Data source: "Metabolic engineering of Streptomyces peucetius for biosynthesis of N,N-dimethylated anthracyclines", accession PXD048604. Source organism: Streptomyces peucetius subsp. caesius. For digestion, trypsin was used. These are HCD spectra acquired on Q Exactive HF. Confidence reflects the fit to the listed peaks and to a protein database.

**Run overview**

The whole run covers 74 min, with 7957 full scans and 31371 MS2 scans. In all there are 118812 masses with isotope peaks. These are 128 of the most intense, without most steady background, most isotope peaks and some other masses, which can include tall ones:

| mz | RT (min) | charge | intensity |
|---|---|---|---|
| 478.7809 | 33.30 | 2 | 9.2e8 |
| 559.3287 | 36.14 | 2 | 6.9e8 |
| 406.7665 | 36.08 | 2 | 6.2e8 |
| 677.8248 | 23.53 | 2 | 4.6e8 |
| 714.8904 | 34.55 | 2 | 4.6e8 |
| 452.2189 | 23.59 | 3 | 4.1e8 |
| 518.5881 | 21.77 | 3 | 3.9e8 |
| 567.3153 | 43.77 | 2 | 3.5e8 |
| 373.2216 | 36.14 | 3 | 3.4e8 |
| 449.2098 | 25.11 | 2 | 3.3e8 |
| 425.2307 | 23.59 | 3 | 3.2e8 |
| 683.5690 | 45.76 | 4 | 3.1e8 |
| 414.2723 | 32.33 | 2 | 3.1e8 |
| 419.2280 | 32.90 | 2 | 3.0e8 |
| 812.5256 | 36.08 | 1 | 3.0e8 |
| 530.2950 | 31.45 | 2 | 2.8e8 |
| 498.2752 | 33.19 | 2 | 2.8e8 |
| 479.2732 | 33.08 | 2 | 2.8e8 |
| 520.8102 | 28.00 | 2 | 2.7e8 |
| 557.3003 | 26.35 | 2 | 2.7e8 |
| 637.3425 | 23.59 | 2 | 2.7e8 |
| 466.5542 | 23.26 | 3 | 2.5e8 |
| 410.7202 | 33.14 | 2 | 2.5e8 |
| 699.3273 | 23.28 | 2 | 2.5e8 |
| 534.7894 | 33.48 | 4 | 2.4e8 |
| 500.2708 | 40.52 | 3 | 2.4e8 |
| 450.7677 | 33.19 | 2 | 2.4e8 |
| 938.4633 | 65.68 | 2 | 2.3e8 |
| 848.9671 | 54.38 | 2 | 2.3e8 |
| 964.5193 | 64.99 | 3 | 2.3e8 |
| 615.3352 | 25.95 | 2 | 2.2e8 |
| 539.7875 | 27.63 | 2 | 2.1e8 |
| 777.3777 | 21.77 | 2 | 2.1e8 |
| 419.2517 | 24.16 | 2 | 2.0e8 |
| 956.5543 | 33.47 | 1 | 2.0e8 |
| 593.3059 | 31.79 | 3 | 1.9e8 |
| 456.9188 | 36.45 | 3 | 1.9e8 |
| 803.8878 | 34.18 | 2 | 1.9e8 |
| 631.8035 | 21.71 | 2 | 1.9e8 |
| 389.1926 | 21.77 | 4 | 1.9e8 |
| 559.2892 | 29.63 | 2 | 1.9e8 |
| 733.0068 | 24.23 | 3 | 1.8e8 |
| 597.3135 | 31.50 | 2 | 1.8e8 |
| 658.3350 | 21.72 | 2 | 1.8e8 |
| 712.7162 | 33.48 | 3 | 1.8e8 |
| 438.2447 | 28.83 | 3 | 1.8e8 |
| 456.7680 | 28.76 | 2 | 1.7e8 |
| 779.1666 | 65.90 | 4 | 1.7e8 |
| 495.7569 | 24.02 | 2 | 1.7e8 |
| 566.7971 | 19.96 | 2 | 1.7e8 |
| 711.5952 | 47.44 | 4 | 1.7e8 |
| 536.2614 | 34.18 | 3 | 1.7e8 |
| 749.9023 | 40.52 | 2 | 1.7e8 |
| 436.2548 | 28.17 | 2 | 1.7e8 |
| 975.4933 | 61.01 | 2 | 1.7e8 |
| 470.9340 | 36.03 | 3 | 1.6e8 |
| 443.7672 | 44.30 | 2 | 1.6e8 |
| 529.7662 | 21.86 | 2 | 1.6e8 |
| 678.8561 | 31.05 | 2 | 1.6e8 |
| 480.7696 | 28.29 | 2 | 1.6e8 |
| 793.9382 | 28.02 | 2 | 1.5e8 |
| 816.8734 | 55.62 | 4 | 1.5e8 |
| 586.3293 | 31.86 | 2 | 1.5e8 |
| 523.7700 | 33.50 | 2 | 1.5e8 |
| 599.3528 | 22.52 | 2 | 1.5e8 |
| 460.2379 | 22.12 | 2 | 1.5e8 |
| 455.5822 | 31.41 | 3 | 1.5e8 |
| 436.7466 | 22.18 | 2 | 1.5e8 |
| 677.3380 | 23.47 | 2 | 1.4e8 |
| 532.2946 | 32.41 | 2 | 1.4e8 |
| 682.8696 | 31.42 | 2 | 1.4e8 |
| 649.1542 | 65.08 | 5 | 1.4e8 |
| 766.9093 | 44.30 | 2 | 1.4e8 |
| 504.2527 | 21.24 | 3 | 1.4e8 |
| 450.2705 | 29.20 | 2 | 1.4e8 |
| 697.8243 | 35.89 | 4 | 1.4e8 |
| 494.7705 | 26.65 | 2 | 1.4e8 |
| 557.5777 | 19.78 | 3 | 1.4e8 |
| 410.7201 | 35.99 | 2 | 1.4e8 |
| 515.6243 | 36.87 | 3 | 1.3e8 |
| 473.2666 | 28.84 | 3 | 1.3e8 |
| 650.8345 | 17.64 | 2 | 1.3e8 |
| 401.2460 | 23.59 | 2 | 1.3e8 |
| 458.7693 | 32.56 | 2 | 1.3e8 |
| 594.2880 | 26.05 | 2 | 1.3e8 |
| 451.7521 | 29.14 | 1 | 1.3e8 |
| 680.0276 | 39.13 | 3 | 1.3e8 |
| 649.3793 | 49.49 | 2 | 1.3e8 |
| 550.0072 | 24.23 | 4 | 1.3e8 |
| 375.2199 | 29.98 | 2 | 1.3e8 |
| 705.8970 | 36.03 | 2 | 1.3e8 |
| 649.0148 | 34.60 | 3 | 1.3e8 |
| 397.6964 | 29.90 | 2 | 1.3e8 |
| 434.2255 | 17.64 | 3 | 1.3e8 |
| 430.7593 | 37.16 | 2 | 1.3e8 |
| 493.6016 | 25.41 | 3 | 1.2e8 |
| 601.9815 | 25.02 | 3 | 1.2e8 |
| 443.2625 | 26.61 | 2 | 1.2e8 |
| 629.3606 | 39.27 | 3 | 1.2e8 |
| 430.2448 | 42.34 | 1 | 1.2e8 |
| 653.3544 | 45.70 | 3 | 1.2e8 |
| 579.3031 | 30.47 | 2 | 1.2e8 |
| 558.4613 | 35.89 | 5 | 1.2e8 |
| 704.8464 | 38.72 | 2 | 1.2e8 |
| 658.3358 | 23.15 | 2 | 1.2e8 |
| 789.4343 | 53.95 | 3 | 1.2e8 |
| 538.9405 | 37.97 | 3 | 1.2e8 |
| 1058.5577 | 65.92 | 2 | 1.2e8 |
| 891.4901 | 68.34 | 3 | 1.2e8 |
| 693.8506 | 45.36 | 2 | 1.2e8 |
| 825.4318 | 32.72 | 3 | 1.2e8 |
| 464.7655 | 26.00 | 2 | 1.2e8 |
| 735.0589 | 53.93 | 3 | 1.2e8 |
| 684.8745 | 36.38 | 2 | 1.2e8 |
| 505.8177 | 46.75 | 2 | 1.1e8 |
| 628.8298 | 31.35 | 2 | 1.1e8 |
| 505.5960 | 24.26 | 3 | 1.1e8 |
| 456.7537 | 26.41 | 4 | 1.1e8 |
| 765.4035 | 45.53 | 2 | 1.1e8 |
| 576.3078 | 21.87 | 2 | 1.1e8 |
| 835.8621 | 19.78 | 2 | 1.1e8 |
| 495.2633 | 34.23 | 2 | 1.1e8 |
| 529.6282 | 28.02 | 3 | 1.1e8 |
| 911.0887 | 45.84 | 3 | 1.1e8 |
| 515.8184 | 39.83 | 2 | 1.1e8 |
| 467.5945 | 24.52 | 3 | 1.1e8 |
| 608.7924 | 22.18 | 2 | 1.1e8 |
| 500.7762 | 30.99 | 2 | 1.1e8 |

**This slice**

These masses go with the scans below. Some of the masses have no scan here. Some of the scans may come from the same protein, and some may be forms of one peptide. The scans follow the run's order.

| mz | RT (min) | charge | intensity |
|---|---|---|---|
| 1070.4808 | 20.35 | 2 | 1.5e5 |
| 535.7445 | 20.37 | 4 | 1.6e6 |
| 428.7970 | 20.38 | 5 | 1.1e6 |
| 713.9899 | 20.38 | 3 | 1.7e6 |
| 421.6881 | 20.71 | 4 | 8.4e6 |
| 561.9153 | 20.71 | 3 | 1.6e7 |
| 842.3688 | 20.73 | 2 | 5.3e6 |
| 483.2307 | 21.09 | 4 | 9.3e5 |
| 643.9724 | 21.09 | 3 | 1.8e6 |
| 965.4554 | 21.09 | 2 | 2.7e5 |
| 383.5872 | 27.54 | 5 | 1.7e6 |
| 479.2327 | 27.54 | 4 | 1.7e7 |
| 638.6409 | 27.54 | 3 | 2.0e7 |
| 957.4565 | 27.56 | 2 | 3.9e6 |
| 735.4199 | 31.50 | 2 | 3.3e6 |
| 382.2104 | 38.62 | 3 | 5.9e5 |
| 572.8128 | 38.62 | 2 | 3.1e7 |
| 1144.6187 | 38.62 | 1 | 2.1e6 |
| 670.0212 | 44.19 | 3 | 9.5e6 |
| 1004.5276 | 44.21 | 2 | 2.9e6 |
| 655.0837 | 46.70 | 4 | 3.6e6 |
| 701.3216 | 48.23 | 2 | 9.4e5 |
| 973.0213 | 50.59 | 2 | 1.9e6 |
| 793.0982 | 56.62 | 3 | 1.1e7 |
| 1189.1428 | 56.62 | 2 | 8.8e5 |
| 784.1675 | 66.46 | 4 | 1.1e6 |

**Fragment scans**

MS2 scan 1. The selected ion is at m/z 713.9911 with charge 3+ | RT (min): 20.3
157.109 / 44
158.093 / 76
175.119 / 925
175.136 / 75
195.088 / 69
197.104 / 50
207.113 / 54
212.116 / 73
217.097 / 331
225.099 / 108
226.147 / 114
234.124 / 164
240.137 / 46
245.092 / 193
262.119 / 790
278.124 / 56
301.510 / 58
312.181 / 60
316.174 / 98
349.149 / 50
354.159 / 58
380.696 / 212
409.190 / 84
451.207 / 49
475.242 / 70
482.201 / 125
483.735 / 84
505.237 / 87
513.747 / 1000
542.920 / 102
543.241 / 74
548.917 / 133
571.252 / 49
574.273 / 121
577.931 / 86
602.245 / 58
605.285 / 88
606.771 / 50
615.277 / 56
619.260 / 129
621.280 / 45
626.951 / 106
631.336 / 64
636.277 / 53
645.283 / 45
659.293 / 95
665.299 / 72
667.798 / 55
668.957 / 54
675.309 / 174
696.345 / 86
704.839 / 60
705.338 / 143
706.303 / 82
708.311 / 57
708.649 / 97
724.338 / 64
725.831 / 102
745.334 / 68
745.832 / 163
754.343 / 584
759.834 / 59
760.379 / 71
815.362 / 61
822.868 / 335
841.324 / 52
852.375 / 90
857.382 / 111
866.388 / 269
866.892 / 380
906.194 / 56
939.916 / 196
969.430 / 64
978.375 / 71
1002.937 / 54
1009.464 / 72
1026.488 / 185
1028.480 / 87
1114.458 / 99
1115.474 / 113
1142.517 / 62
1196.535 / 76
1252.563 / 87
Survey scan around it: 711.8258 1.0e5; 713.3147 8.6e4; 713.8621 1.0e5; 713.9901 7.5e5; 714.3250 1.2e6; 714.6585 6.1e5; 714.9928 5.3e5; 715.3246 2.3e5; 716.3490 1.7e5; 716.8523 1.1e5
Labelled peaks:
  175.119 y1 +R
  312.181 y2 +H
  475.242 y3 +Y
  631.336 y4 +R
  316.174 y4^2
  760.379 y5 +E
  380.696 y5^2
  1026.488 y7 +HE
  513.747 y7^2
  571.252 y8^2 +D
  606.771 y9^2 +A
  675.309 y10^2 +H
  725.831 y11^2 +T
  754.343 y12^2 +G
  822.868 y13^2 +H
  866.388 y14^2 +S
  577.931 y14^3
  939.916 y15^2 +F
  626.951 y15^3
  262.119 b2 +FN
  409.190 b3 +F
  1114.458 b10
  157.109 y1-H2O
  158.093 y1-NH3
  1009.464 y7-NH3
  505.237 y7-NH3^2
  745.334 y12-H2O^2
  745.832 y12-NH3^2
  857.382 y14-H2O^2
  245.092 b2-NH3
  615.277 b5-H2O
  234.124 a2
  708.311 precursor-NH3^3
  195.088 HG internal
  197.104 SH-CO internal
  225.099 SH internal
  349.149 NFS internal
  708.649 precursor-NH3^3+i
  866.892 y14^2+i
ID: FNFSHGTHADHEERYHR (99%)
From: Pyruvate kinase (pyk, A0ABY6IF33)

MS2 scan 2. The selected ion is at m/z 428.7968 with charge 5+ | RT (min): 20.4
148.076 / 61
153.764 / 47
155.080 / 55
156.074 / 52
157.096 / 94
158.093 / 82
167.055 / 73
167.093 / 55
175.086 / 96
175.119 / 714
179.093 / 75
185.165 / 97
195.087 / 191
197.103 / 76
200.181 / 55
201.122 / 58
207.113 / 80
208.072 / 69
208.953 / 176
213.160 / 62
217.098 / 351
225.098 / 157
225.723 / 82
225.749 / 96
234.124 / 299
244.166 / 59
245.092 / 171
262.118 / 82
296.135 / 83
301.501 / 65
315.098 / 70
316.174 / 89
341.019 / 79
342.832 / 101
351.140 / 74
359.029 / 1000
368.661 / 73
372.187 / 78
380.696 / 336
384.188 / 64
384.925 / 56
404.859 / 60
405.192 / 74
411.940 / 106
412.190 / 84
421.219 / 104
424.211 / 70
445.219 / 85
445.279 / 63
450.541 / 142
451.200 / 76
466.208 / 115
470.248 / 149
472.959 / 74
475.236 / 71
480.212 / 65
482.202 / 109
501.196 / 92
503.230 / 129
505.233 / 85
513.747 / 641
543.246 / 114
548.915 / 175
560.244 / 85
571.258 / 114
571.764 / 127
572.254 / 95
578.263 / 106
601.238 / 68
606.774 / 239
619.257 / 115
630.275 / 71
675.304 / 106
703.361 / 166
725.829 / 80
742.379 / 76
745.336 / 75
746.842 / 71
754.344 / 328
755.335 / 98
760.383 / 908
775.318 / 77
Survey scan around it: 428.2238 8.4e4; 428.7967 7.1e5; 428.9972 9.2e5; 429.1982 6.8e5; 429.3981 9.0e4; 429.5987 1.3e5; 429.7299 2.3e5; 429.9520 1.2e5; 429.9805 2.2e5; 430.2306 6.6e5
Same neutral mass as scan 1, at another charge and at about the same time. Recurring here: scan 1's y5, y5^2, y7^2, y8^2, y9^2, y10^2, y11^2 and y12^2.
Labelled peaks:
  175.119 y1 +R
  475.236 y3 +YH
  316.174 y4^2 +R
  760.383 y5 +E
  380.696 y5^2
  445.219 y6^2 +E
  513.747 y7^2 +H
  342.832 y7^3
  571.258 y8^2 +D
  606.774 y9^2 +A
  404.859 y9^3
  675.304 y10^2 +H
  450.541 y10^3
  725.829 y11^2 +T
  754.344 y12^2 +G
  503.230 y12^3
  548.915 y13^3 +H
  262.118 b2 +FN
  158.093 y1-NH3
  742.379 y5-H2O
  372.187 y5-NH3^2
  505.233 y7-NH3^2
  745.336 y12-H2O^2
  245.092 b2-NH3
  234.124 a2
  167.093 HG-CO internal
  195.087 HG internal
  197.103 SH-CO internal
  225.098 SH internal
  296.135 HGT internal
  405.192 y9^3+i
  571.764 y8^2+i
ID: FNFSHGTHADHEERYHR (99%)
From: Pyruvate kinase (pyk, A0ABY6IF33)

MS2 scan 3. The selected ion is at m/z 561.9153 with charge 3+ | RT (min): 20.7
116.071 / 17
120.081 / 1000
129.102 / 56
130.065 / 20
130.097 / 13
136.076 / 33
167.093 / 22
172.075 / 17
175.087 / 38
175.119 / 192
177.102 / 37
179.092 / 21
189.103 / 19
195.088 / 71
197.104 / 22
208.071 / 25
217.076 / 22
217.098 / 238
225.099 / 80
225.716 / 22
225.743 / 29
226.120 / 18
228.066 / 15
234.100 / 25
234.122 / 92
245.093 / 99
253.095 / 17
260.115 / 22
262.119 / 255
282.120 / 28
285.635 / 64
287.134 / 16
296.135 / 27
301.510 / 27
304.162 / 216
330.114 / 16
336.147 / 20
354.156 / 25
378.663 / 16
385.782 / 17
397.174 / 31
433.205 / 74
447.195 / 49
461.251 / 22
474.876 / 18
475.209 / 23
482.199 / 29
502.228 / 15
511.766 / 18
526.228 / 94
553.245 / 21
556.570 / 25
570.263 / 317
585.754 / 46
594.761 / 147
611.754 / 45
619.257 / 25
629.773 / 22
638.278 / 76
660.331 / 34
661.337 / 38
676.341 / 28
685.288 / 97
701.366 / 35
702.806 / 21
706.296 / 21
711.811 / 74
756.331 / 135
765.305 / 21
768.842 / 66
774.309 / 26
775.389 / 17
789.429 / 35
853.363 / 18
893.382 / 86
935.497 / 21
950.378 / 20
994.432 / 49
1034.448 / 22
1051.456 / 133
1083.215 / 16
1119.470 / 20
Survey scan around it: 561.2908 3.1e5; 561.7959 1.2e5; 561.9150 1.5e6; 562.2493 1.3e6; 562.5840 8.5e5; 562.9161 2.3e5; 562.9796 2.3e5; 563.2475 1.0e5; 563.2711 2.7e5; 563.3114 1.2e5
Against scan 2, the neutral mass is about 456.22 Da lighter. The peaks in common include that scan's b2 and y1. Moved by the same mass, divided by the ion's charge: that scan's y5 to 304.162 (y2 here), y7^2 to 285.635 (y4^2 here), y9^2 to 378.663 (y6^2 here), y10^2 to 447.195 (y7^2 here), y12^2 to 526.228 (y9^2 here).
Labelled peaks:
  175.119 y1 +R
  304.162 y2 +E
  433.205 y3 +E
  570.263 y4 +H
  285.635 y4^2
  685.288 y5 +D
  756.331 y6 +A
  378.663 y6^2
  893.382 y7 +H
  447.195 y7^2
  994.432 y8 +T
  1051.456 y9 +G
  526.228 y9^2
  594.761 y10^2 +H
  638.278 y11^2 +S
  711.811 y12^2 +F
  474.876 y12^3
  262.119 b2 +FN
  287.134 y2-NH3
  585.754 y10-H2O^2
  702.806 y12-H2O^2
  245.093 b2-NH3
  234.122 a2
  167.093 HG-CO internal
  195.088 HG internal
  197.104 SH-CO internal
  225.099 SH internal
  253.095 DH internal
  282.120 SHG internal
  296.135 HGT internal
  120.081 F immonium
  475.209 y12^3+i
ID: FNFSHGTHADHEER (99%)
From: Pyruvate kinase (pyk, A0ABY6IF33)

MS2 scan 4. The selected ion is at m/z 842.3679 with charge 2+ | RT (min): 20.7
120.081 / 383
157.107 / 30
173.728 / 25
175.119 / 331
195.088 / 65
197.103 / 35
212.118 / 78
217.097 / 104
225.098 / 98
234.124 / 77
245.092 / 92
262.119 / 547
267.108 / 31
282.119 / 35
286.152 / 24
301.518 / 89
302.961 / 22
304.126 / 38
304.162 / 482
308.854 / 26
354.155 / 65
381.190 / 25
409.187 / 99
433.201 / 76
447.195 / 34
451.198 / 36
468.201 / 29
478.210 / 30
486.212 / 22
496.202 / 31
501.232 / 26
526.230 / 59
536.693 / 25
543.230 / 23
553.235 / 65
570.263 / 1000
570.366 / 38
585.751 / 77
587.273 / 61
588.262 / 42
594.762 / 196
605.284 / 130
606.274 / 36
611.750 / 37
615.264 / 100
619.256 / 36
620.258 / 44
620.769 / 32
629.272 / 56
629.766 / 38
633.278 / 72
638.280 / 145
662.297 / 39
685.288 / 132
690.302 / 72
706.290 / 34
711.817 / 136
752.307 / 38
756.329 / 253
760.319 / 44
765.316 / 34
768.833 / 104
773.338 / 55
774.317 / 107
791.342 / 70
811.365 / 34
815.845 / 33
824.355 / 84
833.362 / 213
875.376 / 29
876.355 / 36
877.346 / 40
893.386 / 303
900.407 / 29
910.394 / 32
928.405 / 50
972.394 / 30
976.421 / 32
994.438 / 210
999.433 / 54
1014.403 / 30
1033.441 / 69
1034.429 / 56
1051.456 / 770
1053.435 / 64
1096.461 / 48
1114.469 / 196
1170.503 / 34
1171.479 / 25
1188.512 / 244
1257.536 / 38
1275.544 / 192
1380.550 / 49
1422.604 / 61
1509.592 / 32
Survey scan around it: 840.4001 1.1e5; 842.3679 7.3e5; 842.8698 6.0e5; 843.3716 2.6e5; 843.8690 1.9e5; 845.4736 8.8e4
Same neutral mass as scan 3, at another charge and at about the same time. Shared peaks include that scan's y7, y7^2, y8, y9, y9^2, y10^2, y11^2 and y12^2.
Labelled peaks:
  175.119 y1 +R
  304.162 y2 +E
  433.201 y3 +E
  570.263 y4 +H
  685.288 y5 +D
  756.329 y6 +A
  893.386 y7 +H
  447.195 y7^2
  994.438 y8 +T
  1051.456 y9 +G
  526.230 y9^2
  1188.512 y10 +H
  594.762 y10^2
  1275.544 y11 +S
  638.280 y11^2
  1422.604 y12 +F
  711.817 y12^2
  768.833 y13^2 +N
  262.119 b2 +FN
  409.187 b3 +F
  633.278 b5 +SH
  690.302 b6 +G
  791.342 b7 +T
  928.405 b8 +H
  999.433 b9 +A
  1114.469 b10 +D
  1380.550 b12 +HE
  1509.592 b13 +E
  157.107 y1-H2O
  286.152 y2-H2O
  553.235 y4-NH3
  875.376 y7-H2O
  876.355 y7-NH3
  976.421 y8-H2O
  1033.441 y9-H2O
  1034.429 y9-NH3
  1170.503 y10-H2O
  1171.479 y10-NH3
  585.751 y10-H2O^2
  1257.536 y11-H2O
  629.272 y11-H2O^2
  629.766 y11-NH3^2
  760.319 y13-NH3^2
  245.092 b2-NH3
  478.210 b4-H2O
  615.264 b5-H2O
  773.338 b7-H2O
  774.317 b7-NH3
  910.394 b8-H2O
  1096.461 b10-H2O
  234.124 a2
  381.190 a3
  605.284 a5
  900.407 a8
  833.362 precursor-H2O^2
  195.088 HG internal
  197.103 SH-CO internal
  225.098 SH internal
  267.108 HE internal
  282.119 SHG internal
  486.212 NFSH internal
  120.081 F immonium
ID: FNFSHGTHADHEER (99%)
From: Pyruvate kinase (pyk, A0ABY6IF33)

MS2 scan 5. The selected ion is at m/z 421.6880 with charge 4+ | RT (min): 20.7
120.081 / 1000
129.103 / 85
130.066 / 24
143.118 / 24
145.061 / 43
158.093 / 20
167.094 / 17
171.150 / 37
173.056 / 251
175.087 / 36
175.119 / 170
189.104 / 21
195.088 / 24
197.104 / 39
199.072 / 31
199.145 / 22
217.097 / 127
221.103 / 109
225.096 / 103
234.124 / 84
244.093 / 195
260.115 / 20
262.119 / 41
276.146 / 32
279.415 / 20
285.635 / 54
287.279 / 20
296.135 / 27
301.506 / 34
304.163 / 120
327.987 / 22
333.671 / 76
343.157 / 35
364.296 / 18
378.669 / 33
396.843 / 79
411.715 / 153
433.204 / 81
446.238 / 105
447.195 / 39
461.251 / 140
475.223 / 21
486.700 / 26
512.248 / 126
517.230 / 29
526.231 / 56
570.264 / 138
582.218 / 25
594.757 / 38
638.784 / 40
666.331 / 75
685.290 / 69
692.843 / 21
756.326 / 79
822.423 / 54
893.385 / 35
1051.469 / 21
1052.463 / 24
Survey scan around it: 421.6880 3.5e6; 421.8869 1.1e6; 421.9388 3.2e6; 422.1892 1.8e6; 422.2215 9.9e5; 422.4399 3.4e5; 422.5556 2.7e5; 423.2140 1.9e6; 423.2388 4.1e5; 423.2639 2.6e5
Same neutral mass as scan 3, at another charge and at about the same time. The peaks in common include scan 3's y4^2, y5, y6, y6^2, y7, y7^2, y9^2 and y10^2.
Labelled peaks:
  175.119 y1 +R
  304.163 y2 +E
  433.204 y3 +E
  570.264 y4 +H
  285.635 y4^2
  685.290 y5 +D
  756.326 y6 +A
  378.669 y6^2
  893.385 y7 +H
  447.195 y7^2
  526.231 y9^2 +GT
  594.757 y10^2 +H
  396.843 y10^3
  262.119 b2 +FN
  158.093 y1-NH3
  517.230 y9-H2O^2
  234.124 a2
  167.094 HG-CO internal
  195.088 HG internal
  296.135 HGT internal
  120.081 F immonium
ID: FNFSHGTHADHEER (99%)
From: Pyruvate kinase (pyk, A0ABY6IF33)

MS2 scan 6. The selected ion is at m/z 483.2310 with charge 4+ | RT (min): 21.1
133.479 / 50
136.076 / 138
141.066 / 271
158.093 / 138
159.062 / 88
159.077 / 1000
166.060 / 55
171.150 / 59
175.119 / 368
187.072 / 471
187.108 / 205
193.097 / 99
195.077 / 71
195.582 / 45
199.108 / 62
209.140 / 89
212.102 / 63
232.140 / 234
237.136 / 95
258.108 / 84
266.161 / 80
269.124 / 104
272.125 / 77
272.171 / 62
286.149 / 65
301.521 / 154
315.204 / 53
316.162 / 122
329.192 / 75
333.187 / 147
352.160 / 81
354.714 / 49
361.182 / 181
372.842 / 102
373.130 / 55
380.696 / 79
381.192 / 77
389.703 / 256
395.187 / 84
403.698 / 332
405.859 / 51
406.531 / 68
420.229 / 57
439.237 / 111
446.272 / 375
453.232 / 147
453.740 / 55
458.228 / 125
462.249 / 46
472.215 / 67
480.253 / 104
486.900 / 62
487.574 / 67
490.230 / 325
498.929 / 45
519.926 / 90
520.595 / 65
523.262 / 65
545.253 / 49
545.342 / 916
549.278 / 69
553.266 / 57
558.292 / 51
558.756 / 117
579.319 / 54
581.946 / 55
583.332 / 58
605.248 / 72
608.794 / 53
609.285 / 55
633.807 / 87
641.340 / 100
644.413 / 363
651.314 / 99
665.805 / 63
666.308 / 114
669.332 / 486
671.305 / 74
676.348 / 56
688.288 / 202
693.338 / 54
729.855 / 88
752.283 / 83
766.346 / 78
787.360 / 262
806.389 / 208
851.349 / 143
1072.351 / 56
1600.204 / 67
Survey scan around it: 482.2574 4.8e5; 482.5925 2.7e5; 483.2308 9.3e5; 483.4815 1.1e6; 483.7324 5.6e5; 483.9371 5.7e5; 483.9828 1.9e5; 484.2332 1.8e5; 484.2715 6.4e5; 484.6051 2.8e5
Labelled peaks:
  175.119 y1 +R
  232.140 y2 +G
  361.182 y3 +E
  490.230 y4 +E
  605.248 y5 +D
  752.283 y6 +M[Oxidation]
  851.349 y7 +V
  558.756 y9^2 +HK
  372.842 y9^3
  405.859 y10^3 +V
  665.805 y11^2 +D
  729.855 y12^2 +K
  486.900 y12^3
  519.926 y13^3 +V
  581.946 y15^3 +AD
  187.072 b2 +DA
  258.108 b3 +A
  373.130 b4 +D
  158.093 y1-NH3
  472.215 y4-H2O
  688.288 y6-CH4SO
  787.360 y7-CH4SO
  633.807 y11-CH4SO^2
  159.077 a2
  352.160 DVH internal
  480.253 KDVH internal
ID: DAADVKDVHKVM[Oxidation]DEEGR (99%)
From: Pyruvate kinase (pyk, A0ABY6IF33)
Likely co-fragmented peptide: ERPGTQHVVITGR (3+, m/z 483.94): b2 286.149, y3 333.187, y4 446.272, y5 545.342, b6 669.332, b7 806.389

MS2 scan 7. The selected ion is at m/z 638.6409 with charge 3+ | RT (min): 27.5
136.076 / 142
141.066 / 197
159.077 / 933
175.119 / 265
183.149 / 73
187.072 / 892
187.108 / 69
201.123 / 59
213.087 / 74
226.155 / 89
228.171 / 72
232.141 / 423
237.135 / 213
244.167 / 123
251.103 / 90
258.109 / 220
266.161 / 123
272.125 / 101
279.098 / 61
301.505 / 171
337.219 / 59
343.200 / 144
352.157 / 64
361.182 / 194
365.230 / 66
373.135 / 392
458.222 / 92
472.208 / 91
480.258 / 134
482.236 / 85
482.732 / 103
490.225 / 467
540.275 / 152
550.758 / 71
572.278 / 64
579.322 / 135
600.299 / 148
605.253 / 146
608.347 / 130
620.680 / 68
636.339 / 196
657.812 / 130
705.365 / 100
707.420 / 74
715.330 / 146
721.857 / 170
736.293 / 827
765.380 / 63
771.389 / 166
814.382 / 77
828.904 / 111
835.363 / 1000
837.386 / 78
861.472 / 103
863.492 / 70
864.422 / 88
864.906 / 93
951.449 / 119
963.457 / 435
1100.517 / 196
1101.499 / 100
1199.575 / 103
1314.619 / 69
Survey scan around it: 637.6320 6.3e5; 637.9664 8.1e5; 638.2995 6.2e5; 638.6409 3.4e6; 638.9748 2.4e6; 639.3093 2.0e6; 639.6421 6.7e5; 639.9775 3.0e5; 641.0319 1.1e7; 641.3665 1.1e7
Against scan 6, this peptide measures about 15.99 Da lighter. Recurring here: that scan's b2, b3, b4, y1, y2, y3, y4 and y5. Shifted by that mass, divided by the ion's charge: scan 6's y6 to 736.293, y7 to 835.363, y9^2 to 550.758, y11^2 to 657.812, y12^2 to 721.857.
Labelled peaks:
  175.119 y1 +R
  232.141 y2 +G
  361.182 y3 +E
  490.225 y4 +E
  605.253 y5 +D
  736.293 y6 +M
  835.363 y7 +V
  963.457 y8 +K
  482.236 y8^2
  1100.517 y9 +H
  550.758 y9^2
  1199.575 y10 +V
  1314.619 y11 +D
  657.812 y11^2
  721.857 y12^2 +K
  771.389 y13^2 +V
  828.904 y14^2 +D
  864.422 y15^2 +A
  187.072 b2 +DA
  258.109 b3 +A
  373.135 b4 +D
  472.208 b5 +V
  600.299 b6 +K
  715.330 b7 +D
  951.449 b9 +VH
  540.275 b10^2 +K
  159.077 a2
  228.171 VK internal
  237.135 VH internal
  266.161 HK internal
  343.200 DVK internal
  365.230 VHK internal
  458.222 DVKD internal
  480.258 KDVH internal
ID: DAADVKDVHKVMDEEGR (99%)
From: Pyruvate kinase (pyk, A0ABY6IF33)

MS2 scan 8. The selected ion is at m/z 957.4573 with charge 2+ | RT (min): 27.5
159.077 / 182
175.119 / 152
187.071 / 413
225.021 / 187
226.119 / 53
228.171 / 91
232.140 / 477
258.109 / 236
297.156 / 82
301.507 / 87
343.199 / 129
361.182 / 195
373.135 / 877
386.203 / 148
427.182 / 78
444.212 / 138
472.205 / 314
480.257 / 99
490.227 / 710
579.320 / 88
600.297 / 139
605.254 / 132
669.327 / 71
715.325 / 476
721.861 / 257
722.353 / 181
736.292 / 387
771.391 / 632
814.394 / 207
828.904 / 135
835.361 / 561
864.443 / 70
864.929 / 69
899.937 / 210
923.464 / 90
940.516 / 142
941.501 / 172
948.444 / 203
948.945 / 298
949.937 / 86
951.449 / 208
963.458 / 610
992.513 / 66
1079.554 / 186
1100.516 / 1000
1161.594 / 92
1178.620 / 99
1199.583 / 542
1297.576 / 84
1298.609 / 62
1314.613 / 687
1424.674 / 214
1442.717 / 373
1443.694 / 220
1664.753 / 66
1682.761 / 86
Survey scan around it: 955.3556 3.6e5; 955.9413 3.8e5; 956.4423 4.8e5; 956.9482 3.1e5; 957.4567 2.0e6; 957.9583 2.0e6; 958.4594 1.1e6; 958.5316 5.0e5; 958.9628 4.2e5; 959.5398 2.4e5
Same neutral mass as scan 7, at another charge and at about the same time. The peaks in common include scan 7's y7, y8, y9, y10, y11, y12^2, y13^2 and y14^2.
Labelled peaks:
  175.119 y1 +R
  232.140 y2 +G
  361.182 y3 +E
  490.227 y4 +E
  605.254 y5 +D
  736.292 y6 +M
  835.361 y7 +V
  963.458 y8 +K
  1100.516 y9 +H
  1199.583 y10 +V
  1314.613 y11 +D
  1442.717 y12 +K
  721.861 y12^2
  771.391 y13^2 +V
  828.904 y14^2 +D
  899.937 y16^2 +AA
  187.071 b2 +DA
  258.109 b3 +A
  373.135 b4 +D
  472.205 b5 +V
  600.297 b6 +K
  715.325 b7 +D
  814.394 b8 +V
  951.449 b9 +H
  1079.554 b10 +K
  1178.620 b11 +V
  1424.674 b13 +MD
  1682.761 b15 +EE
  1297.576 y11-NH3
  1161.594 b11-NH3
  1664.753 b15-H2O
  159.077 a2
  444.212 a5
  923.464 a9
  948.444 precursor-H2O^2
  948.945 precursor-NH3^2
  228.171 VK internal
  343.199 DVK internal
  480.257 KDVH internal
ID: DAADVKDVHKVMDEEGR (99%)
From: Pyruvate kinase (pyk, A0ABY6IF33)

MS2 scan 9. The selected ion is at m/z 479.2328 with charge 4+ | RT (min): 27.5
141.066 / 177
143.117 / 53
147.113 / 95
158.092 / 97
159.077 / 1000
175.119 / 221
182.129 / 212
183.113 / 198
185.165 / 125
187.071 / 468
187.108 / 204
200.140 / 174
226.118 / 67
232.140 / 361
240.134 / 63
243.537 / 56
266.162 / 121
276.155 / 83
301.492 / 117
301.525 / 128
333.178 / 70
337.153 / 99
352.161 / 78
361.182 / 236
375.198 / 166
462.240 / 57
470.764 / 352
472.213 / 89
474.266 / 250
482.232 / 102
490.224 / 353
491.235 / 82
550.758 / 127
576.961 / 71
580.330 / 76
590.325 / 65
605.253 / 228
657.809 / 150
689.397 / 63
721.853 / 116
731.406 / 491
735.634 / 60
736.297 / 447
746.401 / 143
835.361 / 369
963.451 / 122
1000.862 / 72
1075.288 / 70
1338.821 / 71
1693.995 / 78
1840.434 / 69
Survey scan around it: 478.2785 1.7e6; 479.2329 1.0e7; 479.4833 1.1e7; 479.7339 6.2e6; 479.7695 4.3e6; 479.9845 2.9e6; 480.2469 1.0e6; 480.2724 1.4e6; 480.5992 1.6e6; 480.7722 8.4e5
Same neutral mass as scan 7, in a different charge state and at about the same time. The peaks in common include scan 7's y5, y6, y7, y8, y8^2, y9^2, y11^2 and y12^2.
Labelled peaks:
  175.119 y1 +R
  232.140 y2 +G
  361.182 y3 +E
  490.224 y4 +E
  605.253 y5 +D
  736.297 y6 +M
  835.361 y7 +V
  963.451 y8 +K
  482.232 y8^2
  550.758 y9^2 +H
  657.809 y11^2 +DV
  721.853 y12^2 +K
  187.071 b2 +DA
  158.092 y1-NH3
  472.213 y4-H2O
  159.077 a2
  266.162 HK internal
  352.161 DVH internal
ID: DAADVKDVHKVMDEEGR (99%)
From: Pyruvate kinase (pyk, A0ABY6IF33)

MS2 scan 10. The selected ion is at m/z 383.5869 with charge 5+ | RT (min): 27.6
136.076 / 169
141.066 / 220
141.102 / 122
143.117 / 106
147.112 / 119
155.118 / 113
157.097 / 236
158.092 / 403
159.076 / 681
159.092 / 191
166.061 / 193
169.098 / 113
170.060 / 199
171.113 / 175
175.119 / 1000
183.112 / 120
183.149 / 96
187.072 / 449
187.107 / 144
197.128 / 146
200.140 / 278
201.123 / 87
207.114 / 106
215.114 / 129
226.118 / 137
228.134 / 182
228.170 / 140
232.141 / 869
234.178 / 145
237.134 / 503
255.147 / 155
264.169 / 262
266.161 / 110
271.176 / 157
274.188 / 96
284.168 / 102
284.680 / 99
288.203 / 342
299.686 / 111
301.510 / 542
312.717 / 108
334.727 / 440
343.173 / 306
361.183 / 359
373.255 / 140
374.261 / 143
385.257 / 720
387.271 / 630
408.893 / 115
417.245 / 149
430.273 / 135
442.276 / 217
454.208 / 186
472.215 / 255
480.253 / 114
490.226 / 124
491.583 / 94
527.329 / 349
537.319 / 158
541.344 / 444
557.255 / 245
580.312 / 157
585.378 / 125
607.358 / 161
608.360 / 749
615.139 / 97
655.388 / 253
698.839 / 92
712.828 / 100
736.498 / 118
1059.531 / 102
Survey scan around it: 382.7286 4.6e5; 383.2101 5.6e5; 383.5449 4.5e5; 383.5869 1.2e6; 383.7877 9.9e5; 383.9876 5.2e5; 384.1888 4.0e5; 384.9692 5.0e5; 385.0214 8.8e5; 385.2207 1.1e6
Same neutral mass as scan 8, in a different charge state and at about the same time. Recurring here: scan 8's b2, y1, y2, y3 and y4.
Labelled peaks:
  175.119 y1 +R
  232.141 y2 +G
  361.183 y3 +E
  490.226 y4 +E
  187.072 b2 +DA
  158.092 y1-NH3
  215.114 y2-NH3
  343.173 y3-H2O
  472.215 y4-H2O
  159.076 a2
ID: DAADVKDVHKVMDEEGR (90%)
From: Pyruvate kinase (pyk, A0ABY6IF33)

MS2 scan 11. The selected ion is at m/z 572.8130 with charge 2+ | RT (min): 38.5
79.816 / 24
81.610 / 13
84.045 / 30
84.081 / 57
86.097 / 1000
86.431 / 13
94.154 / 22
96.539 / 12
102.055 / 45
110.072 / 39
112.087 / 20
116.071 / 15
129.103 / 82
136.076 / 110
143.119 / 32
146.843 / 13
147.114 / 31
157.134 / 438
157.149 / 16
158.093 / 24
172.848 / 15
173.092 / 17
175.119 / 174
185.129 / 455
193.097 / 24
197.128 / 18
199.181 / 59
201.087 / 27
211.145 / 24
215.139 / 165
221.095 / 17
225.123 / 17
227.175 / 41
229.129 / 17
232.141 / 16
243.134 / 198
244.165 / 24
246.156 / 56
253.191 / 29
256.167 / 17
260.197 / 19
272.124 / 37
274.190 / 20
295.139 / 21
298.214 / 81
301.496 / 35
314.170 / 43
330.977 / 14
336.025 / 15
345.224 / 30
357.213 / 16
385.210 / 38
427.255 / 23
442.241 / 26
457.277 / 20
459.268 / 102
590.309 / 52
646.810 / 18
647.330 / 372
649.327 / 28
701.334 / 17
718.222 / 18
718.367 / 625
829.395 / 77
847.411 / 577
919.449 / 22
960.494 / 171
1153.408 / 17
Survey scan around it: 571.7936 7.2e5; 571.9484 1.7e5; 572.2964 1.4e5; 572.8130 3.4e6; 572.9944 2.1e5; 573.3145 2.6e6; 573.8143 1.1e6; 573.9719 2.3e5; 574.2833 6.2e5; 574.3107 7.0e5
Labelled peaks:
  175.119 y1 +R
  246.156 y2 +A
  345.224 y3 +V
  459.268 y4 +N
  590.309 y5 +M
  647.330 y6 +G
  718.367 y7 +A
  847.411 y8 +E
  960.494 y9 +I
  185.129 b2 +AL
  298.214 b3 +I
  427.255 b4 +E
  158.093 y1-NH3
  229.129 y2-NH3
  442.241 y4-NH3
  701.334 y7-NH3
  829.395 y8-H2O
  157.134 a2
  173.092 EA-CO internal
  199.181 LI-CO internal
  201.087 EA internal
  215.139 IE-CO internal
  225.123 IE-H2O internal
  227.175 LI internal
  243.134 IE internal
  314.170 IEA internal
  84.045 E-H2O immonium
  86.097 L/I immonium
  102.055 E immonium
  112.087 R-NH3 immonium
ID: ALIEAGMNVAR (99%)
From: Pyruvate kinase (pyk, A0ABY6IF33)

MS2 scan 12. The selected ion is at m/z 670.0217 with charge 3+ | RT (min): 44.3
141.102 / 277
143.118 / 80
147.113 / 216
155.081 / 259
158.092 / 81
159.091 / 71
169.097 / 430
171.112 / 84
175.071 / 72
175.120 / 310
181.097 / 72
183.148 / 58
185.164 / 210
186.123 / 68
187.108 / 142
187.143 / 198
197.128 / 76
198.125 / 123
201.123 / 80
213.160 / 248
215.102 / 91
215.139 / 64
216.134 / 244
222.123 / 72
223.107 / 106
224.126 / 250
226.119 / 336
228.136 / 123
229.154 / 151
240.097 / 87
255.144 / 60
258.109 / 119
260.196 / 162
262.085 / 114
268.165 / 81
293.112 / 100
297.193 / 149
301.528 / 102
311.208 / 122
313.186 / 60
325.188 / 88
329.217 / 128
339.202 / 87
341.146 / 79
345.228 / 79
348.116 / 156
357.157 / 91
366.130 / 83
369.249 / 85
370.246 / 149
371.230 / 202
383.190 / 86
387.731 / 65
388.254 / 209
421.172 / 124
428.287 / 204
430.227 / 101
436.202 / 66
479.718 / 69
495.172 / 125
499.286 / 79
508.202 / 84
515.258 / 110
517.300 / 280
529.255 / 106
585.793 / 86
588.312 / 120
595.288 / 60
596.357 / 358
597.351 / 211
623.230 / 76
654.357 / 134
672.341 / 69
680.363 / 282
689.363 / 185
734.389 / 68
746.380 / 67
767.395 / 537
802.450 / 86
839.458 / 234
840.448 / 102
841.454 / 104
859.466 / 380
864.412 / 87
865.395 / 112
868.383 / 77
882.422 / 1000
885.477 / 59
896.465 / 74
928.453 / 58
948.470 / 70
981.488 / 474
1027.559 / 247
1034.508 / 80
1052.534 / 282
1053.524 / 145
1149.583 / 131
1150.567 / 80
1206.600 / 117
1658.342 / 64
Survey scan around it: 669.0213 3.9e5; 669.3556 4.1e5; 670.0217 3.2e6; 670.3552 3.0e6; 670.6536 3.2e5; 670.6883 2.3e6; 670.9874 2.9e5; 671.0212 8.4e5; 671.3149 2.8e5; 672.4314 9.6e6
Labelled peaks:
  147.113 y1 +K
  260.196 y2 +L
  388.254 y3 +Q
  517.300 y4 +E
  680.363 y5 +Y
  767.395 y6 +S
  882.422 y7 +D
  981.488 y8 +V
  1052.534 y9 +A
  1149.583 y10 +P
  1206.600 y11 +G
  216.134 b2 +SK
  329.217 b3 +I
  428.287 b4 +V
  588.312 b5 +C[Carbamidomethyl]
  689.363 b6 +T
  802.450 b7 +L
  859.466 b8 +G
  1027.559 b10 +PA
  746.380 b14^2
  370.246 y3-H2O
  371.230 y3-NH3
  499.286 y4-H2O
  864.412 y7-H2O
  865.395 y7-NH3
  1034.508 y9-H2O
  595.288 y11-NH3^2
  198.125 b2-H2O
  311.208 b3-H2O
  672.341 b6-NH3
  841.454 b8-H2O
  141.102 PA-CO internal
  143.118 LG-CO internal
  155.081 GP internal
  169.097 PA internal
  171.112 LG internal
  185.164 IV-CO internal
  187.108 VD-CO internal
  187.143 TL-CO internal
  197.128 TL-H2O internal
  213.160 IV internal
  215.102 VD internal
  215.139 TL internal
  226.119 GPA internal
  240.097 EQ-H2O internal
  258.109 EQ internal
  262.085 C[Carbamidomethyl]T internal
  268.165 LGP internal
  293.112 YE internal
  325.188 GPAV internal
  339.202 LGPA internal
  348.116 DSY-H2O internal
  366.130 DSY internal
  383.190 PAVD internal
  421.172 YEQ internal
  495.172 DSYE internal
  508.202 SYEQ internal
ID: SKIVC[Carbamidomethyl]TLGPAVDSYEQLK (99%)
From: Pyruvate kinase (pyk, A0ABY6IF33)

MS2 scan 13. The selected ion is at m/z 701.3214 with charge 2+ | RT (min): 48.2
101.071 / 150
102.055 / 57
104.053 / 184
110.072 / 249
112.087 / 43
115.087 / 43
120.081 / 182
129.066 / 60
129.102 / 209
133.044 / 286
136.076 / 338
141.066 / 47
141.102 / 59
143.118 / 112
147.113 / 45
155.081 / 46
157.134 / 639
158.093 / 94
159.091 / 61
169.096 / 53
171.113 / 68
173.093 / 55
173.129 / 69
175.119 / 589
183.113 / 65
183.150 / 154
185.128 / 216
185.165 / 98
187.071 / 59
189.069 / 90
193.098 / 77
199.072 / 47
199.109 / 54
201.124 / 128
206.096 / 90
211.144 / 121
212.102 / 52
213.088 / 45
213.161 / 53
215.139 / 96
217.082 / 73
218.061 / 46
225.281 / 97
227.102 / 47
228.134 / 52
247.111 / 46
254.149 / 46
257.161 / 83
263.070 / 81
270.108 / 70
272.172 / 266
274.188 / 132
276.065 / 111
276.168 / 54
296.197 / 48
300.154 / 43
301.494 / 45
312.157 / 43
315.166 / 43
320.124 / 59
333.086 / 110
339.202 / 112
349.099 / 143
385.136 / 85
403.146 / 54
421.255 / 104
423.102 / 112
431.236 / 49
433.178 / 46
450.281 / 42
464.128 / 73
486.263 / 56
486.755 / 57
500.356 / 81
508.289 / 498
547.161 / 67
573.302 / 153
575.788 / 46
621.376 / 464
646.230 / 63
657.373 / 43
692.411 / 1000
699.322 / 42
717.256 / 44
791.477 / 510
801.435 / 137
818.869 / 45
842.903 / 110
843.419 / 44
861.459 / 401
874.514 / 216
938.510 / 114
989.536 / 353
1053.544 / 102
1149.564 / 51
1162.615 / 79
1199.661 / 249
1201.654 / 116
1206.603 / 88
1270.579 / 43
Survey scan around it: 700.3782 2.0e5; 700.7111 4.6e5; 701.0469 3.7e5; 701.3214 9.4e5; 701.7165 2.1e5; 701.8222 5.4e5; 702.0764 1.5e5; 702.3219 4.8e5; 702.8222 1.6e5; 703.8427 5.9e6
Labelled peaks:
  175.119 y1 +R
  274.188 y2 +V
  421.255 y3 +F
  508.289 y4 +S
  621.376 y5 +L
  692.411 y6 +A
  791.477 y7 +V
  938.510 y8 +M[Oxidation]
  1053.544 y9 +D
  1270.579 y11 +GC[Carbamidomethyl]
  189.069 b2 +MG
  349.099 b3 +C[Carbamidomethyl]
  464.128 b4 +D
  158.093 y1-NH3
  257.161 y2-NH3
  874.514 y8-CH4SO
  1206.603 y11-CH4SO
  547.161 b5-CH4SO
  646.230 b6-CH4SO
  333.086 GC[Carbamidomethyl]D internal
  423.102 C[Carbamidomethyl]DM[Oxidation] internal
  431.236 M[Oxidation]VAL internal
  433.178 DM[Oxidation]VA internal
  104.053 M immonium
  112.087 R-NH3 immonium
  120.081 F immonium
  133.044 C(cam) immonium
ID: MGC[Carbamidomethyl]DM[Oxidation]VALSFVR (99%)
From: Pyruvate kinase (pyk, A0ABY6IF33)

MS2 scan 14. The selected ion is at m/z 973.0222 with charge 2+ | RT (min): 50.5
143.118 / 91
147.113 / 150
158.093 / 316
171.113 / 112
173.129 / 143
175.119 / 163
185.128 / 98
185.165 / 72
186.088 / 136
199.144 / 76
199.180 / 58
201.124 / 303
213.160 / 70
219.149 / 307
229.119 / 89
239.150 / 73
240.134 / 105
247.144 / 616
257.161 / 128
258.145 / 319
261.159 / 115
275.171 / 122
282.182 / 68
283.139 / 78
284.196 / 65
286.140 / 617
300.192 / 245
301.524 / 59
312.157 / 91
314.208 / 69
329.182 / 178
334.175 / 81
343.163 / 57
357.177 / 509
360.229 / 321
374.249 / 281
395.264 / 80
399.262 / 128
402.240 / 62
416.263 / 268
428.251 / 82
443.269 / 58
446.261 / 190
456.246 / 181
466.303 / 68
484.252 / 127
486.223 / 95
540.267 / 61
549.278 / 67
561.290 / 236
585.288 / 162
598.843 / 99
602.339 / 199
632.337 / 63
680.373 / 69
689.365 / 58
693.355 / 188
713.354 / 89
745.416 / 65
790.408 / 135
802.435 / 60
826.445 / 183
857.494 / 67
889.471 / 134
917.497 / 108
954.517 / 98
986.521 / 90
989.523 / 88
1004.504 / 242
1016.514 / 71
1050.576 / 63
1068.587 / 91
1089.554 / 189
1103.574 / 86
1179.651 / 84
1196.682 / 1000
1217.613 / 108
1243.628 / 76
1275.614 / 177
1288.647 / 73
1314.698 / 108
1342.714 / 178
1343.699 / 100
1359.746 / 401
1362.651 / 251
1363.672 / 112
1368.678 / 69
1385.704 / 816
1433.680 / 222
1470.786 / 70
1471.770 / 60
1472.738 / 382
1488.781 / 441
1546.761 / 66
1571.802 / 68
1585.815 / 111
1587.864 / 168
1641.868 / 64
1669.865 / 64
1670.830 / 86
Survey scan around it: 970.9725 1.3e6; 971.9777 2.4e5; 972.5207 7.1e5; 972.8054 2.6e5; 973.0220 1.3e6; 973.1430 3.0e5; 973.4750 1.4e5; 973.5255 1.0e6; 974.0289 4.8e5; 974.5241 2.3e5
Labelled peaks:
  147.113 y1 +K
  275.171 y2 +Q
  602.339 y5 +PMV
  857.494 y7 +RV
  1196.682 y10 +PLE
  598.843 y10^2
  1359.746 y11 +Y
  680.373 y11^2
  1488.781 y12 +E
  1587.864 y13 +V
  286.140 b3 +GDL
  357.177 b4 +A
  456.246 b5 +V
  585.288 b6 +E
  1243.628 b11
  1342.714 b12 +V
  1669.865 b15 +PMV
  257.161 y2-H2O
  1179.651 y10-NH3
  1470.786 y12-H2O
  1471.770 y12-NH3
  1641.868 y14-NH3
  258.145 a3
  329.182 a4
  428.251 a5
  1314.698 a12
  284.196 LAV internal
ID: GDLAVEYPLERVPMVQK selected as M+1 (99%)
From: Pyruvate kinase (pyk, A0ABY6IF33)

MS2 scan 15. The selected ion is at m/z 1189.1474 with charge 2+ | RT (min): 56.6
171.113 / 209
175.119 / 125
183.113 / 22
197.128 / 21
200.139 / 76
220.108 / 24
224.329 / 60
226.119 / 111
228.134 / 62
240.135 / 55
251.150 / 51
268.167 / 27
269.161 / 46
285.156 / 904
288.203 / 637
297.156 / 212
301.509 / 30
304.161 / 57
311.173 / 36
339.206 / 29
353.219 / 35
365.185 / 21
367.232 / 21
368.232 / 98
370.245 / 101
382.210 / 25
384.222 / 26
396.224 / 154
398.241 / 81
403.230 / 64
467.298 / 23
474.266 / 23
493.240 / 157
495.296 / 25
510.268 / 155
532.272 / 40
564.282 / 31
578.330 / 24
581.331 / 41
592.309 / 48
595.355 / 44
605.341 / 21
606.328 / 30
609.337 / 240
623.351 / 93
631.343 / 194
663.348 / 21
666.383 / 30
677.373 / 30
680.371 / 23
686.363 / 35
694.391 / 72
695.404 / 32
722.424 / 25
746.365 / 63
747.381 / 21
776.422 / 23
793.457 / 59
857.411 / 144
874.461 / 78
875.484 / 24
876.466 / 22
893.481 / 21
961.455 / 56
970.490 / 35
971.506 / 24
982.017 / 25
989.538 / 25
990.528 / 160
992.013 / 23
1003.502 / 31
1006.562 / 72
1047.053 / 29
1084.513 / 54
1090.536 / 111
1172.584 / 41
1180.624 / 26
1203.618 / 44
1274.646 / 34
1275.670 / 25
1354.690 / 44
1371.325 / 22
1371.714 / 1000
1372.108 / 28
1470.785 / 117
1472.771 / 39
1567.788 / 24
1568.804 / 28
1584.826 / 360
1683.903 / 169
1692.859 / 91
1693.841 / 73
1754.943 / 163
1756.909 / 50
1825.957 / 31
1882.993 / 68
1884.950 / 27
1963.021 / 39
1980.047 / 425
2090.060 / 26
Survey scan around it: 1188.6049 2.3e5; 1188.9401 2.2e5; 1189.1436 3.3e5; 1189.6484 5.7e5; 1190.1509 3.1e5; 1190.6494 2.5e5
Labelled peaks:
  175.119 y1 +R
  288.203 y2 +L
  403.230 y3 +D
  532.272 y4 +E
  631.343 y5 +V
  746.365 y6 +D
  874.461 y7 +K
  1003.502 y8 +E
  1090.536 y9 +S
  1203.618 y10 +L
  1274.646 y11 +A
  1371.714 y12 +P
  686.363 y12^2
  1470.785 y13 +V
  1584.826 y14 +N
  1683.903 y15 +V
  1754.943 y16 +A
  1825.957 y17 +A
  1882.993 y18 +G
  1980.047 y19 +P
  990.528 y19^2
  1047.053 y20^2 +L
  171.113 b2 +GI
  285.156 b3 +N
  398.241 b4 +L
  495.296 b5 +P
  623.351 b7 +GA
  694.391 b8 +A
  793.457 b9 +V
  1006.562 b11 +NV
  2090.060 b21
  1354.690 y12-NH3
  1567.788 y14-NH3
  1963.021 y19-NH3
  982.017 y19-NH3^2
  605.341 b7-H2O
  606.328 b7-NH3
  677.373 b8-NH3
  776.422 b9-NH3
  989.538 b11-NH3
  370.245 a4
  467.298 a5
  595.355 a7
  1180.624 precursor-NH3^2
  197.128 VP internal
  200.139 IN-CO internal
  226.119 PGA internal
  228.134 IN internal
  268.167 LPG internal
  297.156 PGAA internal
  311.173 NVP internal
  339.206 LPGA internal
  382.210 NLPG internal
  384.222 AVNV internal
  396.224 PGAAV internal
  510.268 PGAAVN internal
  1568.804 y14-NH3+i
ID: GINLPGAAVNVPALSEKDVEDLR (99%)
From: Pyruvate kinase (pyk, A0ABY6IF33)

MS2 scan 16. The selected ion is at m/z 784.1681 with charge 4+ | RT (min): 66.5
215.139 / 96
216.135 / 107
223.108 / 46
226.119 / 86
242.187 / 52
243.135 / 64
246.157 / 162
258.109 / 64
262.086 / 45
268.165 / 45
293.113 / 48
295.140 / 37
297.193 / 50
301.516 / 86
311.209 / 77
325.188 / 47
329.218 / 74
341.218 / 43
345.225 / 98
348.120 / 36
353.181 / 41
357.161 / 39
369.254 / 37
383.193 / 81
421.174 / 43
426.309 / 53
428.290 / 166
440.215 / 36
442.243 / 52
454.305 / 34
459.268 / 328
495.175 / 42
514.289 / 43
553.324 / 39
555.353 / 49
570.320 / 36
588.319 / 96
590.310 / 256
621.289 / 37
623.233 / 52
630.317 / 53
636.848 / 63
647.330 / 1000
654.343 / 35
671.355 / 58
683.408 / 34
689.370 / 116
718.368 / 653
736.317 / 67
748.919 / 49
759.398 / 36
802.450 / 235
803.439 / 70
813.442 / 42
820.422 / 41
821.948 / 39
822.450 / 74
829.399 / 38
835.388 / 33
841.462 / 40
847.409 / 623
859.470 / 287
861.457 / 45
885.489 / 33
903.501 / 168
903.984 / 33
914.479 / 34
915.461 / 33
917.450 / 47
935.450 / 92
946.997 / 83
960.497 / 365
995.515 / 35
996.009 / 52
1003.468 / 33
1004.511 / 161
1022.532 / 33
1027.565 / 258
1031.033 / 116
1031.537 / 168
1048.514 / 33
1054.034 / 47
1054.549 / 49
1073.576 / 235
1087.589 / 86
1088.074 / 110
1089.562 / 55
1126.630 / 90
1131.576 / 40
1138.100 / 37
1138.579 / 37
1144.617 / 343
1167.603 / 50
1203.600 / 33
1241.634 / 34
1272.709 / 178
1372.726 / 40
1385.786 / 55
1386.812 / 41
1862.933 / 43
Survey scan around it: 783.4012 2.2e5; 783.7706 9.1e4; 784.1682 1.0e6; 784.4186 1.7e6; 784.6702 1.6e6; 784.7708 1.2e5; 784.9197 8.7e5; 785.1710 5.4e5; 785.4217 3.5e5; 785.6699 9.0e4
Compared with scan 12, this peptide measures about 1125.60 Da heavier. Recurring here: scan 12's b2, b3, b4, b5, b6, b7, b8 and b10. Moved by the same mass: that scan's y1 to 1272.709 (y12 here), y2 to 1385.786 (y13 here).
Labelled peaks:
  246.157 y2 +AR
  345.225 y3 +V
  459.268 y4 +N
  590.310 y5 +M
  647.330 y6 +G
  718.368 y7 +A
  847.409 y8 +E
  960.497 y9 +I
  1073.576 y10 +L
  1144.617 y11 +A
  1272.709 y12 +K
  636.848 y12^2
  1385.786 y13 +L
  821.948 y15^2 +EQ
  946.997 y17^2 +SY
  1004.511 y18^2 +D
  1054.034 y19^2 +V
  1089.562 y20^2 +A
  1138.100 y21^2 +P
  216.135 b2 +SK
  329.218 b3 +I
  428.290 b4 +V
  588.319 b5 +C[Carbamidomethyl]
  689.370 b6 +T
  802.450 b7 +L
  859.470 b8 +G
  1027.565 b10 +PA
  514.289 b10^2
  1126.630 b11 +V
  995.515 b18^2
  1031.033 b19^2 +A
  1087.589 b20^2 +L
  442.243 y4-NH3
  829.399 y8-H2O
  748.919 y14-NH3^2
  813.442 y15-NH3^2
  996.009 y18-NH3^2
  311.209 b3-H2O
  671.355 b6-H2O
  841.462 b8-H2O
  1022.532 b19-NH3^2
  215.139 TL internal
  226.119 GPA internal
  242.187 KI internal
  243.135 IE internal
  258.109 EQ internal
  262.086 C[Carbamidomethyl]T internal
  268.165 LGP internal
  293.113 YE internal
  325.188 GPAV internal
  383.193 PAVD internal
  421.174 YEQ internal
  426.309 LKAL internal
  495.175 DSYE internal
  822.450 y15^2+i
  1031.537 b19^2+i
ID: SKIVC[Carbamidomethyl]TLGPAVDSYEQLKALIEAGMNVAR (99%)
From: Pyruvate kinase (pyk, A0ABY6IF33)

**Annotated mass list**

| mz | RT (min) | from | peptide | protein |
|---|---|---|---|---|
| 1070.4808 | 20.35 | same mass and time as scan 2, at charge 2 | FNFSHGTHADHEERYHR | pyk |
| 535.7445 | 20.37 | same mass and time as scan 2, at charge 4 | FNFSHGTHADHEERYHR | pyk |
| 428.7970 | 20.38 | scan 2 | FNFSHGTHADHEERYHR | pyk |
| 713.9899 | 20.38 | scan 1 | FNFSHGTHADHEERYHR | pyk |
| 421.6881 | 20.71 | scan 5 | FNFSHGTHADHEER | pyk |
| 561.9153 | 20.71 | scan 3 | FNFSHGTHADHEER | pyk |
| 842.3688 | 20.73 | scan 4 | FNFSHGTHADHEER | pyk |
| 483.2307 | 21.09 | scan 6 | DAADVKDVHKVM[Oxidation]DEEGR | pyk |
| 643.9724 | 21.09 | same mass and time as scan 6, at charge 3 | DAADVKDVHKVM[Oxidation]DEEGR | pyk |
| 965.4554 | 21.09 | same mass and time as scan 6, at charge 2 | DAADVKDVHKVM[Oxidation]DEEGR | pyk |
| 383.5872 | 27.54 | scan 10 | DAADVKDVHKVMDEEGR | pyk |
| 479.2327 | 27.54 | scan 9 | DAADVKDVHKVMDEEGR | pyk |
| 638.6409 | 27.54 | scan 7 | DAADVKDVHKVMDEEGR | pyk |
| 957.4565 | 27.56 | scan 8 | DAADVKDVHKVMDEEGR | pyk |
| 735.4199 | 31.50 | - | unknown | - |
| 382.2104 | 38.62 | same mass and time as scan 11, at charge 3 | ALIEAGMNVAR | pyk |
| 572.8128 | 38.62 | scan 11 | ALIEAGMNVAR | pyk |
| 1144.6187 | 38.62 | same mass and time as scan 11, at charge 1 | ALIEAGMNVAR | pyk |
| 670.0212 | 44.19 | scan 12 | SKIVC[Carbamidomethyl]TLGPAVDSYEQLK | pyk |
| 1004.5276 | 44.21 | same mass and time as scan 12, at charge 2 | SKIVC[Carbamidomethyl]TLGPAVDSYEQLK | pyk |
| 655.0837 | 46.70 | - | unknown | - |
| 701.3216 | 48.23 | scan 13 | MGC[Carbamidomethyl]DM[Oxidation]VALSFVR | pyk |
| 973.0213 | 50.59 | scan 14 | GDLAVEYPLERVPMVQK selected as M+1 | pyk |
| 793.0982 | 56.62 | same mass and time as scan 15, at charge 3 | GINLPGAAVNVPALSEKDVEDLR | pyk |
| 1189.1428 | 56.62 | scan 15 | GINLPGAAVNVPALSEKDVEDLR | pyk |
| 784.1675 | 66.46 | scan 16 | SKIVC[Carbamidomethyl]TLGPAVDSYEQLKALIEAGMNVAR | pyk |

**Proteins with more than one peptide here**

- Scans 1, 2, 3, 4, 5, 6, 7, 8, 9, 10, 11, 12, 13, 14, 15 and 16: 9 peptides of Pyruvate kinase (pyk, A0ABY6IF33). These scans cover residues 4-49, 155-177, 182-210 and 242-258 of its 476 residues.